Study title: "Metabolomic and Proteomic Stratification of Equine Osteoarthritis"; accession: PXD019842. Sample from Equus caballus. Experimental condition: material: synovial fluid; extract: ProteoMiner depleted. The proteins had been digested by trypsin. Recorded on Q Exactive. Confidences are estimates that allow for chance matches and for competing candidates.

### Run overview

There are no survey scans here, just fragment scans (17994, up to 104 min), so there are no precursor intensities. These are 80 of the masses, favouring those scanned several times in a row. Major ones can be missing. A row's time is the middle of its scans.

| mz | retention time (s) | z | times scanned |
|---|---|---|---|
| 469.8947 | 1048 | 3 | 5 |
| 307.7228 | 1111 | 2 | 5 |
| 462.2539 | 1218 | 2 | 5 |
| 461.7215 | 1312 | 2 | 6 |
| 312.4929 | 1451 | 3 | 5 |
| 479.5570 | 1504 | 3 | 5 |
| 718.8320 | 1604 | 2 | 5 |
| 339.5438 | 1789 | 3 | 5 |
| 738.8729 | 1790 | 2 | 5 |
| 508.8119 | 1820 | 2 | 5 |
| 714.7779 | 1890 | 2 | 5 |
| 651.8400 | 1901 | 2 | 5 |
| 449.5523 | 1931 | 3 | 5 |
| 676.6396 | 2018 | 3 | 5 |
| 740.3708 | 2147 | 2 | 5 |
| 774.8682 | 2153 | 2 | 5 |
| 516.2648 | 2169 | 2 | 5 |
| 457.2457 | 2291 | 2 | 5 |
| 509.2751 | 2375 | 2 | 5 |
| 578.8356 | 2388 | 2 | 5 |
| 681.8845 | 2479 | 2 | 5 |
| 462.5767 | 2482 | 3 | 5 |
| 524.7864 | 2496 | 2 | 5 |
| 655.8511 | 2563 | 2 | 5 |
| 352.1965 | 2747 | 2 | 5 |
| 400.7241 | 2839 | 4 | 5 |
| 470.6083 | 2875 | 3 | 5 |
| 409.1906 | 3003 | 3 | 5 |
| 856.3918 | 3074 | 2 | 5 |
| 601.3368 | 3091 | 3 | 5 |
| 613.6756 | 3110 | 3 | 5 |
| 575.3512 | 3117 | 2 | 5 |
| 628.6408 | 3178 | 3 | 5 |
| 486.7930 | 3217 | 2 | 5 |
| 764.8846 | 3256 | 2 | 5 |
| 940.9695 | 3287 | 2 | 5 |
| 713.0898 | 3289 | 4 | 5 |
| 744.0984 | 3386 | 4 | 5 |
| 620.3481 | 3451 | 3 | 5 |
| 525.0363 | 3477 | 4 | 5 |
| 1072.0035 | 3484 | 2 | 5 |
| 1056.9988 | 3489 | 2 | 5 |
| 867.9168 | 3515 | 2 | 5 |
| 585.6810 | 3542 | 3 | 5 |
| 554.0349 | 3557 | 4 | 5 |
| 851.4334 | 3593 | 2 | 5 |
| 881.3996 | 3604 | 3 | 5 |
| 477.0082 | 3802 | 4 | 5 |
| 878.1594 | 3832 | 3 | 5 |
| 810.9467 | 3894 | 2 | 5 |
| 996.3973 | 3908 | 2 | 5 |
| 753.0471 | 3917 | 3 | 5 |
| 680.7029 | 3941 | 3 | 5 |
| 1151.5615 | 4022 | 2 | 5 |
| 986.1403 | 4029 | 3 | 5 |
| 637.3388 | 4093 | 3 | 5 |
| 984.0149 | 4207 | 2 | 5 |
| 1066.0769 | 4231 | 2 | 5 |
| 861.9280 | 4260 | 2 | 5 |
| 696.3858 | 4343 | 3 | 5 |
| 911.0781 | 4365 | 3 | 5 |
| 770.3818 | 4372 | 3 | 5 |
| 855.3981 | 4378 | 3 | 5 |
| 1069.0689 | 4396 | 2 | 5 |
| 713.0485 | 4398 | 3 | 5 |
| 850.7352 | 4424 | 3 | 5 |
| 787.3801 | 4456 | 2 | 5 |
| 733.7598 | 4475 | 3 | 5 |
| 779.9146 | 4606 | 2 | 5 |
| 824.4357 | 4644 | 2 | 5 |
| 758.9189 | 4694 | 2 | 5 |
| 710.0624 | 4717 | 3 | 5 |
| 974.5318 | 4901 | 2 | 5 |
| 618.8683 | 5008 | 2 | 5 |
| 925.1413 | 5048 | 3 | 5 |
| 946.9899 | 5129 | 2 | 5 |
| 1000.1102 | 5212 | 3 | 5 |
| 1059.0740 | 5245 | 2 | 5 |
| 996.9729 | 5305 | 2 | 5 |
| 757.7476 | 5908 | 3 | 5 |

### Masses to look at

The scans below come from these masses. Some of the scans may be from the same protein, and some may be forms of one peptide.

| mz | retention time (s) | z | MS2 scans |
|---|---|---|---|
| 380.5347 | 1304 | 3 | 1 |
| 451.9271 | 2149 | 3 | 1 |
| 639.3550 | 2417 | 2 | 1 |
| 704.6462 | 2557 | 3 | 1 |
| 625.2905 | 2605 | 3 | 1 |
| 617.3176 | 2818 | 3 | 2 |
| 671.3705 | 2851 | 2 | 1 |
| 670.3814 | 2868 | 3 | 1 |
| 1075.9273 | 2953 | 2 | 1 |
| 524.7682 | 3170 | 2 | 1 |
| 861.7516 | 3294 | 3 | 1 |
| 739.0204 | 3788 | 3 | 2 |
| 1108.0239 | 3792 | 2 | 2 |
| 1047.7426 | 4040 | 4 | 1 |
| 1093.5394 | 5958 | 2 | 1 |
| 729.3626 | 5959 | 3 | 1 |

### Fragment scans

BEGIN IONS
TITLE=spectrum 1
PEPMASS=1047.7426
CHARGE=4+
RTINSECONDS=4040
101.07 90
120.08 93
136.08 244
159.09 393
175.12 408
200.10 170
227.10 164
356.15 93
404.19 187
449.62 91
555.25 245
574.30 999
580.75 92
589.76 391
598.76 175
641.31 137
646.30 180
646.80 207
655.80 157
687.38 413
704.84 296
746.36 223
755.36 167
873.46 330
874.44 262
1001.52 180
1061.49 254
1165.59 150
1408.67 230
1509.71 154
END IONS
Peaks accounted for:
175.12,y1
404.19,y3
574.30,y5
687.38,y6
873.46,y7
1001.52,y8
555.25,b9++
598.76,b10++
1408.67,b12
704.84,b12++
1509.71,b13
755.36,b13++
1061.49,b18++
589.76,b10-H2O++
646.30,b11-H2O++
746.36,b13-H2O++
200.10,internal AQ
227.10,internal PE
356.15,internal PEE
101.07,imm(Q)
120.08,imm(F)
136.08,imm(Y)
159.09,imm(W)
646.80,b11-H2O++ 13C
Match: C(+57.02)REQ(-17.03)QSHLSSIVTPEEQEFVNNNAQDYQWIGLNDR (20%) or C(+57.02)REQQ(-17.03)SHLSSIVTPEEQEFVNNNAQDYQWIGLNDR (20%)
Same sequence; the site is what is uncertain.

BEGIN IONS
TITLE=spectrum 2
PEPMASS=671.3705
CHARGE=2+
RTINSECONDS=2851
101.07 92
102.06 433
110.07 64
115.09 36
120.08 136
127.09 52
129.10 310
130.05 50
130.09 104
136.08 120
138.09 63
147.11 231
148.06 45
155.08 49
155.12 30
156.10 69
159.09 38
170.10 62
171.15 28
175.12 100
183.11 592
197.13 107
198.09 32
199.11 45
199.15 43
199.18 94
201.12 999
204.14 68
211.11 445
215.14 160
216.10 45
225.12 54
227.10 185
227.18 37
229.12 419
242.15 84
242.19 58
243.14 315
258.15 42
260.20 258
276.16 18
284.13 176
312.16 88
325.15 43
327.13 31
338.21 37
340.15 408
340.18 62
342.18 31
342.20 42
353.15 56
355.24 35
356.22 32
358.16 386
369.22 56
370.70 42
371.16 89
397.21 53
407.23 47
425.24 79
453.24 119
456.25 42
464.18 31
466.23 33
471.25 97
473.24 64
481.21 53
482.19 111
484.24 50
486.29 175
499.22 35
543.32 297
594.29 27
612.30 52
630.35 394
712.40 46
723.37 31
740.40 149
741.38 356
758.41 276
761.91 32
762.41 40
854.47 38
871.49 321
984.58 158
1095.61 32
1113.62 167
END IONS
Peaks accounted for:
147.11,y1
260.20,y2
486.29,y4
543.32,y5
630.35,y6
758.41,y7
871.49,y8
984.58,y9
1113.62,y10
229.12,b2
358.16,b3
471.25,b4
129.10,y1-H2O
130.09,y1-NH3
242.19,y2-H2O
740.40,y7-H2O
741.38,y7-NH3
370.70,y7-H2O++
854.47,y8-NH3
1095.61,y10-H2O
211.11,b2-H2O
340.15,b3-H2O
453.24,b4-H2O
102.06,a1
201.12,a2
127.09,internal GP-CO
155.08,internal GP
198.09,internal QS-H2O
199.11,internal PE-CO
199.18,internal LI-CO
215.14,internal Q(+0.98)L-CO
216.10,internal QS
227.10,internal PE
227.18,internal LI
242.15,internal IQ
243.14,internal Q(+0.98)L
284.13,internal GPE
342.20,internal VQ(+0.98)L
355.24,internal LIQ
356.22,internal Q(+0.98)LI
371.16,internal SGPE
397.21,internal GPEL
101.07,imm(Q)
Match: EVQ(+0.98)LIQSGPELK (99%)

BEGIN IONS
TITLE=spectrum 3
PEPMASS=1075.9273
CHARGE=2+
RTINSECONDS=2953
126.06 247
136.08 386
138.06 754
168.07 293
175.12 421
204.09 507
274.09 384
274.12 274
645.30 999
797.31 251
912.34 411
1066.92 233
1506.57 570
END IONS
Peaks accounted for: -
Match: unknown

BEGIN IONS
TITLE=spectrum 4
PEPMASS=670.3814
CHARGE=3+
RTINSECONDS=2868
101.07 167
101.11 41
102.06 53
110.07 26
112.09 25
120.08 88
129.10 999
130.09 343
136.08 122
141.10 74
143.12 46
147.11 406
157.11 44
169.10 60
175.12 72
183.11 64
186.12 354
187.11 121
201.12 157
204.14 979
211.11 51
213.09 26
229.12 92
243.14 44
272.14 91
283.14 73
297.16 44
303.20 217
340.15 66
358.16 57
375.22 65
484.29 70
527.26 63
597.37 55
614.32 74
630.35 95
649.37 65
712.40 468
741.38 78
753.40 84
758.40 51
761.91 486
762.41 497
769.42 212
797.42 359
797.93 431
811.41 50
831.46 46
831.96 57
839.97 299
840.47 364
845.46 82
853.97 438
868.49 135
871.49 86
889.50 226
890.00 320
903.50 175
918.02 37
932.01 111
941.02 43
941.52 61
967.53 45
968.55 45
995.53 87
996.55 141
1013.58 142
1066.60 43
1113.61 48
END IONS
Peaks accounted for:
147.11,y1
204.14,y2
303.20,y3
1013.58,y10
649.37,y13++
272.14,b2
484.29,b4
597.37,b5
712.40,b6
769.42,b7
868.49,b8
996.55,b9
761.91,b14++
797.42,b15++
853.97,b16++
903.50,b17++
932.01,b18++
129.10,y1-H2O
130.09,y1-NH3
186.12,y2-H2O
187.11,y2-NH3
918.02,y18-H2O++
753.40,b14-NH3++
845.46,b16-NH3++
201.12,internal LN(+0.98)-CO
229.12,internal LN(+0.98)
527.26,internal PSRAD
101.07,imm(Q)
101.11,imm(K)
112.09,imm(R-NH3)
762.41,b14++ 13C
797.93,b15++ 13C
Match: RDVLLN(+0.98)GVQPSRADALVGK (99%)

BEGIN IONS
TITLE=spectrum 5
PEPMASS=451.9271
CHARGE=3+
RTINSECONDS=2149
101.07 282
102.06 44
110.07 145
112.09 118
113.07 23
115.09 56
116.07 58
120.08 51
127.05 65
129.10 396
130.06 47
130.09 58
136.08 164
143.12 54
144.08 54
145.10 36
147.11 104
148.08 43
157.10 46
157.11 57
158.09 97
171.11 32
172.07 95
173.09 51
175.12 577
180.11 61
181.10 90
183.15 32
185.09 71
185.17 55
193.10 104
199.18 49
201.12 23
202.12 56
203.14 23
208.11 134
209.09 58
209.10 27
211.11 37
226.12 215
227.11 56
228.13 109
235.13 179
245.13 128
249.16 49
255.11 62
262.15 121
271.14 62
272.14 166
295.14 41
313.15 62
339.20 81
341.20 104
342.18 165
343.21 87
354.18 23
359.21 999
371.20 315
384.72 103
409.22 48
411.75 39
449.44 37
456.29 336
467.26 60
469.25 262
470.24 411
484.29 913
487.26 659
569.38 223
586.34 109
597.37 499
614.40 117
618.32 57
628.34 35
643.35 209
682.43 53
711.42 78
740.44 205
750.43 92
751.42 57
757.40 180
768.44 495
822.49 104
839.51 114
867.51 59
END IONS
Against scan 4, this peptide measures about 655.36 Da lighter. Recurring here: that scan's b2, b4 and b5.
Peaks accounted for:
175.12,y1
262.15,y2
359.21,y3
180.11,y3++
487.26,y4
586.34,y5
643.35,y6
757.40,y7
272.14,b2
371.20,b3
484.29,b4
597.37,b5
711.42,b6
768.44,b7
384.72,b7++
867.51,b8
157.11,y1-H2O
158.09,y1-NH3
245.13,y2-NH3
341.20,y3-H2O
342.18,y3-NH3
469.25,y4-H2O
470.24,y4-NH3
235.13,y4-H2O++
255.11,b2-NH3
354.18,b3-NH3
467.26,b4-NH3
750.43,b7-H2O
751.42,b7-NH3
343.21,a3
456.29,a4
569.38,a5
740.44,a7
839.51,a8
129.10,internal GV-CO
144.08,internal NG-CO
157.10,internal GV
172.07,internal NG
185.09,internal PS
226.12,internal QP
228.13,internal LN
271.14,internal NGV
295.14,internal QPS-H2O
313.15,internal QPS
101.07,imm(Q)
112.09,imm(R-NH3)
Match: RDVLLNGVQPSR (99%)

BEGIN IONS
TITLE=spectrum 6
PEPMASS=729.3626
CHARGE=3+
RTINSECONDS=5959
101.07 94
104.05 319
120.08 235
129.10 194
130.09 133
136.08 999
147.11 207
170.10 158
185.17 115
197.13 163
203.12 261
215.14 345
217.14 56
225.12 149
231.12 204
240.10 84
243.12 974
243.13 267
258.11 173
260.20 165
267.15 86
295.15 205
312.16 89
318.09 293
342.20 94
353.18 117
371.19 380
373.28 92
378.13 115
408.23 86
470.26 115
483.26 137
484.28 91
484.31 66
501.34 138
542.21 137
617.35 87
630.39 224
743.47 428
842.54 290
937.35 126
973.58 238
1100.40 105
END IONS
Peaks accounted for:
147.11,y1
260.20,y2
373.28,y3
501.34,y4
630.39,y5
743.47,y6
842.54,y7
973.58,y8
243.13,b2
937.35,b8
1100.40,b9
129.10,y1-H2O
130.09,y1-NH3
484.31,y4-NH3
225.12,b2-H2O
312.16,b3-H2O
542.21,b5-H2O
215.14,a2
203.12,internal MV-CO
231.12,internal MV
240.10,internal EQ-H2O
258.11,internal EQ
318.09,internal SDD
342.20,internal VIE
353.18,internal IEQ-H2O
371.19,internal IEQ
378.13,internal DDF
470.26,internal VIEQ
484.28,internal IEQI
101.07,imm(Q)
104.05,imm(M)
120.08,imm(F)
136.08,imm(Y)
Match: ELSDDFDDYIMVIEQIIK (99%)

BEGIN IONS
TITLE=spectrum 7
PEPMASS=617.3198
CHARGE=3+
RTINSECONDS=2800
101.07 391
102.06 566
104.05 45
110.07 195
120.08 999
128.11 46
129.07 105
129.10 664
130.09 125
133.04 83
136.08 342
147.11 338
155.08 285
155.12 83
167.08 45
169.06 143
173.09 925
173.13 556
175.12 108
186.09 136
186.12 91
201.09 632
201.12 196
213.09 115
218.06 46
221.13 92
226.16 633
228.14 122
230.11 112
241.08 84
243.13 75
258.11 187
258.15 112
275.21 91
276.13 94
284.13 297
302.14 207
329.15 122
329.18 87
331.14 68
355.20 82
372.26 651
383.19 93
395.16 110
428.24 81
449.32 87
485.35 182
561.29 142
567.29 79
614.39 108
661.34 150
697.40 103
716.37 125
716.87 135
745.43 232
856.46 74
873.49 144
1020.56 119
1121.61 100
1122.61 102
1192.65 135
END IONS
Peaks accounted for:
147.11,y1
275.21,y2
372.26,y3
485.35,y4
614.39,y5
745.43,y6
873.49,y7
1020.56,y8
1121.61,y9
1192.65,y10
661.34,y11++
201.09,b2
302.14,b3
129.10,y1-H2O
130.09,y1-NH3
856.46,y7-NH3
428.24,y7-H2O++
716.37,y12-H2O++
716.87,y12-NH3++
284.13,b3-H2O
383.19,b4-H2O
173.09,a2
173.13,internal TV-CO
201.12,internal TV
226.16,internal PK
228.14,internal VQ
230.11,internal QE-CO
243.13,internal EL
258.11,internal QE
276.13,internal FQ
329.15,internal QEA
329.18,internal TVQ
101.07,imm(Q)
102.06,imm(E)
104.05,imm(M)
120.08,imm(F)
1122.61,y9 13C
Match: AETVQEATFQMELPKK (99%)

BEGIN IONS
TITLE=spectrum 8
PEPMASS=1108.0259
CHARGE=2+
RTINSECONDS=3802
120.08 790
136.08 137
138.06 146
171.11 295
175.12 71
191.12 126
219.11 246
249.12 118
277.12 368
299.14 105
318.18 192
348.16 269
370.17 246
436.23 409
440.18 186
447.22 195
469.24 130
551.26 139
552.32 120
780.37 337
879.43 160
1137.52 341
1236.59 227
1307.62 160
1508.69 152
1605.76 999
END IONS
Peaks accounted for:
175.12,y1
436.23,y3
551.26,y4
780.37,y6
879.43,y7
1137.52,y9
1236.59,y10
1307.62,y11
1605.76,y14
171.11,b2
318.18,b3
447.22,b4
191.12,internal AF-CO
219.11,internal AF
249.12,internal FE-CO
277.12,internal FE
299.14,internal PSN
348.16,internal AFE
370.17,internal PSNA
440.18,internal FEY
469.24,internal PSNAV
120.08,imm(F)
136.08,imm(Y)
Match: VAFEYPSNAVEEVTQDNFR (99%)

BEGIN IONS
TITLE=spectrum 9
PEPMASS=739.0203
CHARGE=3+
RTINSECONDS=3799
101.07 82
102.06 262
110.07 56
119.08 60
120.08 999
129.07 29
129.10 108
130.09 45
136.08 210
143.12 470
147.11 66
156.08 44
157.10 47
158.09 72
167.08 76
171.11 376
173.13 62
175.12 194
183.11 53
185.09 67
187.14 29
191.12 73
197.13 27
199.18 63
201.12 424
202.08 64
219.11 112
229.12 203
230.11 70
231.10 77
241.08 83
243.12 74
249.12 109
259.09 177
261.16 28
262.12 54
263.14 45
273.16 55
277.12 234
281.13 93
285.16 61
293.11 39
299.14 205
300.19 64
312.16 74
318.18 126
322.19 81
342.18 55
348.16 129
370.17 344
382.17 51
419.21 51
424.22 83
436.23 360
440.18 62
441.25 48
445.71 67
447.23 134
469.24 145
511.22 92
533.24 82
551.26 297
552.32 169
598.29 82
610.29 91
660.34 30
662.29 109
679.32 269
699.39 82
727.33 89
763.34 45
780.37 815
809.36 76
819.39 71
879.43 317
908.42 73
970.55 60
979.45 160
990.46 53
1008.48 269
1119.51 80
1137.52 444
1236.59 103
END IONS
The same neutral mass as scan 8, in a different charge state and at about the same time. The peaks in common include scan 8's b4, y1, y3, y4, y6, y7, y9 and y10.
Peaks accounted for:
175.12,y1
322.19,y2
436.23,y3
551.26,y4
679.32,y5
780.37,y6
879.43,y7
1008.48,y8
1137.52,y9
1236.59,y10
171.11,b2
318.18,b3
447.23,b4
610.29,b5
908.42,b8
979.45,b9
158.09,y1-NH3
419.21,y3-NH3
662.29,y5-NH3
763.34,y6-NH3
382.17,y6-NH3++
990.46,y8-H2O
1119.51,y9-H2O
143.12,a2
157.10,internal PS-CO
167.08,internal PS-H2O
173.13,internal VT-CO
183.11,internal VT-H2O
185.09,internal PS
191.12,internal AF-CO
201.12,internal VT
202.08,internal SN
219.11,internal AF
229.12,internal VE
230.11,internal TQ
231.10,internal EE-CO
241.08,internal EE-H2O
249.12,internal FE-CO
259.09,internal EE
262.12,internal NF
277.12,internal FE
281.13,internal PSN-H2O
285.16,internal NAV
293.11,internal EY
299.14,internal PSN
348.16,internal AFE
370.17,internal PSNA
440.18,internal FEY
469.24,internal PSNAV
511.22,internal AFEY
598.29,internal PSNAVE
101.07,imm(Q)
102.06,imm(E)
120.08,imm(F)
136.08,imm(Y)
Match: VAFEYPSNAVEEVTQDNFR (99%)

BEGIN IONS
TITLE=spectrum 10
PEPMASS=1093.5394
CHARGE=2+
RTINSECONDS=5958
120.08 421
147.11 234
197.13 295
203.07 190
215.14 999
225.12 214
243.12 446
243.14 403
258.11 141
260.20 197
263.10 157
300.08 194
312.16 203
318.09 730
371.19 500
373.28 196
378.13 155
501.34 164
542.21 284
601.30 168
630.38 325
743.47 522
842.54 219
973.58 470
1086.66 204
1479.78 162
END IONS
The same neutral mass as scan 6, at another charge and at about the same time. The peaks in common include that scan's y1, y2, y3, y4, y5, y6, y7 and y8.
Peaks accounted for:
147.11,y1
260.20,y2
373.28,y3
501.34,y4
630.38,y5
743.47,y6
842.54,y7
973.58,y8
1086.66,y9
1479.78,y12
243.14,b2
225.12,b2-H2O
312.16,b3-H2O
542.21,b5-H2O
215.14,a2
203.07,internal SD
258.11,internal EQ
263.10,internal DF
300.08,internal SDD-H2O
318.09,internal SDD
371.19,internal IEQ
378.13,internal DDF
120.08,imm(F)
Match: ELSDDFDDYIMVIEQIIK (99%)

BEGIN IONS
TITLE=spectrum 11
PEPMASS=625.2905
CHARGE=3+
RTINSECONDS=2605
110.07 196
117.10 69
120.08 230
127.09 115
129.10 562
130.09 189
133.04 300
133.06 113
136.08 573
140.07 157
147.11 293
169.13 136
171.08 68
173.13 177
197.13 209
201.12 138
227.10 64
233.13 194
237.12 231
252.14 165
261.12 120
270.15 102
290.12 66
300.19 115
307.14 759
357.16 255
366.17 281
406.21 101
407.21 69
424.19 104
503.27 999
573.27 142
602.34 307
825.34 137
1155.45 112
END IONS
Peaks accounted for:
147.11,y1
307.14,y2
406.21,y3
503.27,y4
252.14,y4++
602.34,y5
261.12,b2
424.19,b3
825.34,b7
129.10,y1-H2O
130.09,y1-NH3
290.12,y2-NH3
1155.45,b10-H2O
233.13,a2
169.13,internal VP-CO
173.13,internal TV-CO
197.13,internal VP
201.12,internal TV
300.19,internal TVV
357.16,internal PVC(+57.02)
133.04,imm(C(cam))
136.08,imm(Y)
Match: YPYTGQDC(+57.02)STVVPVC(+57.02)K (99%)

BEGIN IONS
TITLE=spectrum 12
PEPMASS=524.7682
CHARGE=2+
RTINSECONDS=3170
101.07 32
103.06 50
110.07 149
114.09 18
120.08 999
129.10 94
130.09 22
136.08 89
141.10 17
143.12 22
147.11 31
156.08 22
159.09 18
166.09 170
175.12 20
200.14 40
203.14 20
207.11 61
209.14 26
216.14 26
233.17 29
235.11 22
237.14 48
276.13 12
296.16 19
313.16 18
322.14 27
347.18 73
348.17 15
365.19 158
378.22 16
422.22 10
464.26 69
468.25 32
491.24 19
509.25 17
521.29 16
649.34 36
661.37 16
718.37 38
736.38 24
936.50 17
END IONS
Peaks accounted for:
166.09,y1
313.16,y2
365.19,b3
464.26,b4
521.29,b5
649.34,b6
736.38,b7
347.18,b3-H2O
348.17,b3-NH3
718.37,b7-H2O
200.14,a2
207.11,internal SF-CO
209.14,internal HV-CO
235.11,internal SF
237.14,internal HV
422.22,internal HVGQ
101.07,imm(Q)
110.07,imm(H)
120.08,imm(F)
Match: NIHVGQSFF (99%)

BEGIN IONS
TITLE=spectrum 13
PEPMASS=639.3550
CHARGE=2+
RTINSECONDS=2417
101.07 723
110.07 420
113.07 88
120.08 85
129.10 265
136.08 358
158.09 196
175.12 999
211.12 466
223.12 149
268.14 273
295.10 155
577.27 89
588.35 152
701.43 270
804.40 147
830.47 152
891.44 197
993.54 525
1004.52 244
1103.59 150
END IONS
Peaks accounted for:
175.12,y1
588.35,y5
701.43,y6
830.47,y7
993.54,y8
577.27,b4
804.40,b6
891.44,b7
1004.52,b8
1103.59,b9
158.09,y1-NH3
268.14,b2-NH3
101.07,a1
136.08,imm(Y)
Match: (+57.02)-ARYEINSLVR (65%)

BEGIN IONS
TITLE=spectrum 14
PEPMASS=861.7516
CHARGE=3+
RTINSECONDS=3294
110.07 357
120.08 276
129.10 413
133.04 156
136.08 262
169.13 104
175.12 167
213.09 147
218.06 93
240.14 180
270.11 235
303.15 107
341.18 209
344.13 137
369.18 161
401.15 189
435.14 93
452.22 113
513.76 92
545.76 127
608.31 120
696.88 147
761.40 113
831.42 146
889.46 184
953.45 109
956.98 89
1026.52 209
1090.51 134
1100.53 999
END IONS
Peaks accounted for:
175.12,y1
953.45,y8
1090.51,y9
545.76,y9++
240.14,b2
452.22,b4
608.31,b6
761.40,y7-CH4SO
889.46,y8-CH4SO
1026.52,y9-CH4SO
513.76,y9-CH4SO++
270.11,internal PDG
341.18,internal KPD
369.18,internal PDGV
110.07,imm(H)
120.08,imm(F)
Match: Q(-17.03)KPDGVFQEDGPVIHQEM(+15.99)IGGFR (25%) or QKPDGVFQ(-17.03)EDGPVIHQEM(+15.99)IGGFR (10%)
Same sequence; the site is what is uncertain.

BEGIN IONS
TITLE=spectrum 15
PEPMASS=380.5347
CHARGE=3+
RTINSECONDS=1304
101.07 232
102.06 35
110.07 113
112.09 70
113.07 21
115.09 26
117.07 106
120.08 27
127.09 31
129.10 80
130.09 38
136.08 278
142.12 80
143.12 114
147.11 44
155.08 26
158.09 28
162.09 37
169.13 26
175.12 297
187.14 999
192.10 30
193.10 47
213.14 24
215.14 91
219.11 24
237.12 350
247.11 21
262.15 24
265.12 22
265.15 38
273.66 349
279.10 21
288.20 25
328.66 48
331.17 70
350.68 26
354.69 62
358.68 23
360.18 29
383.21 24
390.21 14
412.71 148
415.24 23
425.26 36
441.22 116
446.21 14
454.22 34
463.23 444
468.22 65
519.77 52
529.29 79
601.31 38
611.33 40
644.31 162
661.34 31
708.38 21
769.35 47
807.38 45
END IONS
Peaks accounted for:
175.12,y1
288.20,y2
425.26,y3
213.14,y3++
611.33,y5
708.38,y6
354.69,y6++
383.21,y7++
519.77,y10++
158.09,y1-NH3
102.06,imm(E)
110.07,imm(H)
112.09,imm(R-NH3)
Match: TSVSGPGEHLR (90%)

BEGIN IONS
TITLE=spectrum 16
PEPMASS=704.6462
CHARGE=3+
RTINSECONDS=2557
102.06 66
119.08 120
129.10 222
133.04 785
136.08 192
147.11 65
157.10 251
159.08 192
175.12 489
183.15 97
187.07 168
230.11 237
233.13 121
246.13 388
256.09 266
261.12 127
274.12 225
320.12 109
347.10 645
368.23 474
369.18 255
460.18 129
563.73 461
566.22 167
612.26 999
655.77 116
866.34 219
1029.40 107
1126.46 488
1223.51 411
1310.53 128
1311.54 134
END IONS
Peaks accounted for:
175.12,y1
566.22,y4
866.34,y6
1029.40,y7
1126.46,y8
563.73,y8++
1223.51,y9
612.26,y9++
1310.53,y10
655.77,y10++
187.07,b2
347.10,b3
460.18,b4
159.08,a2
230.11,internal TQ
233.13,internal PY-CO
246.13,internal C(+57.02)L-CO
261.12,internal PY
274.12,internal C(+57.02)L
102.06,imm(E)
133.04,imm(C(cam))
136.08,imm(Y)
1311.54,y10 13C
Match: GEC(+57.02)LITQSPPYYHC(+57.02)AC(+57.02)R (99%)

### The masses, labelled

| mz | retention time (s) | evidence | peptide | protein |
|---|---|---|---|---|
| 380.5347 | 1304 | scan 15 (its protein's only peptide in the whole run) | TSVSGPGEHLR | THBS3 (rests on one peptide) |
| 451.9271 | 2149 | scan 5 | RDVLLNGVQPSR | Complement C3 (A0A9L0RG95) |
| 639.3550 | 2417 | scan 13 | (+57.02)-ARYEINSLVR (uncertain) | ACAN, if the peptide is right |
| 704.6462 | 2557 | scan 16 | GEC(+57.02)LITQSPPYYHC(+57.02)AC(+57.02)R | HABP2 |
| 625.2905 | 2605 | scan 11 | YPYTGQDC(+57.02)STVVPVC(+57.02)K | HABP2 |
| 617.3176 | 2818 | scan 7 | AETVQEATFQMELPKK | ITIH4 |
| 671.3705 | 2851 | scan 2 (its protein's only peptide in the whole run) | EVQ(+0.98)LIQSGPELK | Ig-like domain-containing protein (A0A3Q2H306) (rests on one peptide) |
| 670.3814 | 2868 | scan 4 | RDVLLN(+0.98)GVQPSRADALVGK | Complement C3 (A0A9L0RG95) |
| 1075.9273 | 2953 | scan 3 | unlabelled | - |
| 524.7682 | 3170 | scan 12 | NIHVGQSFF | ITIH4 |
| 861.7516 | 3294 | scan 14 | Q(-17.03)KPDGVFQEDGPVIHQEM(+15.99)IGGFR (only a guess) | Complement C3 (A0A9L0RG95), if the peptide is right |
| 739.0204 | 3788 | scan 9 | VAFEYPSNAVEEVTQDNFR | ITIH4 |
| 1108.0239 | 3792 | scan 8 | VAFEYPSNAVEEVTQDNFR | ITIH4 |
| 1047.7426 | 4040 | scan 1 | C(+57.02)REQ(-17.03)QSHLSSIVTPEEQEFVNNNAQDYQWIGLNDR (only a guess) | ACAN, if the peptide is right |
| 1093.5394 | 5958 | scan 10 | ELSDDFDDYIMVIEQIIK | Complement C3 (A0A9L0RG95) |
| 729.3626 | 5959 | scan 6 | ELSDDFDDYIMVIEQIIK | Complement C3 (A0A9L0RG95) |

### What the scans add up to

- Scans 4, 5, 6 and 10: 3 peptides of Complement C3 (C3, A0A9L0RG95). These scans cover residues 377-395 and 1626-1643 of its 1736 residues. Scan 14 may belong here too.
- Scans 7, 8, 9 and 12: 3 peptides of Inter-alpha-trypsin inhibitor heavy chain 4 (ITIH4, A0A3Q2H3F6). These scans cover residues 137-152, 541-559 and 693-701 of its 984 residues.
- Scans 11 and 16: 2 peptides of Hyaluronan binding protein 2 (HABP2, F6VZ73). These scans cover residues 95-127 of its 257 residues.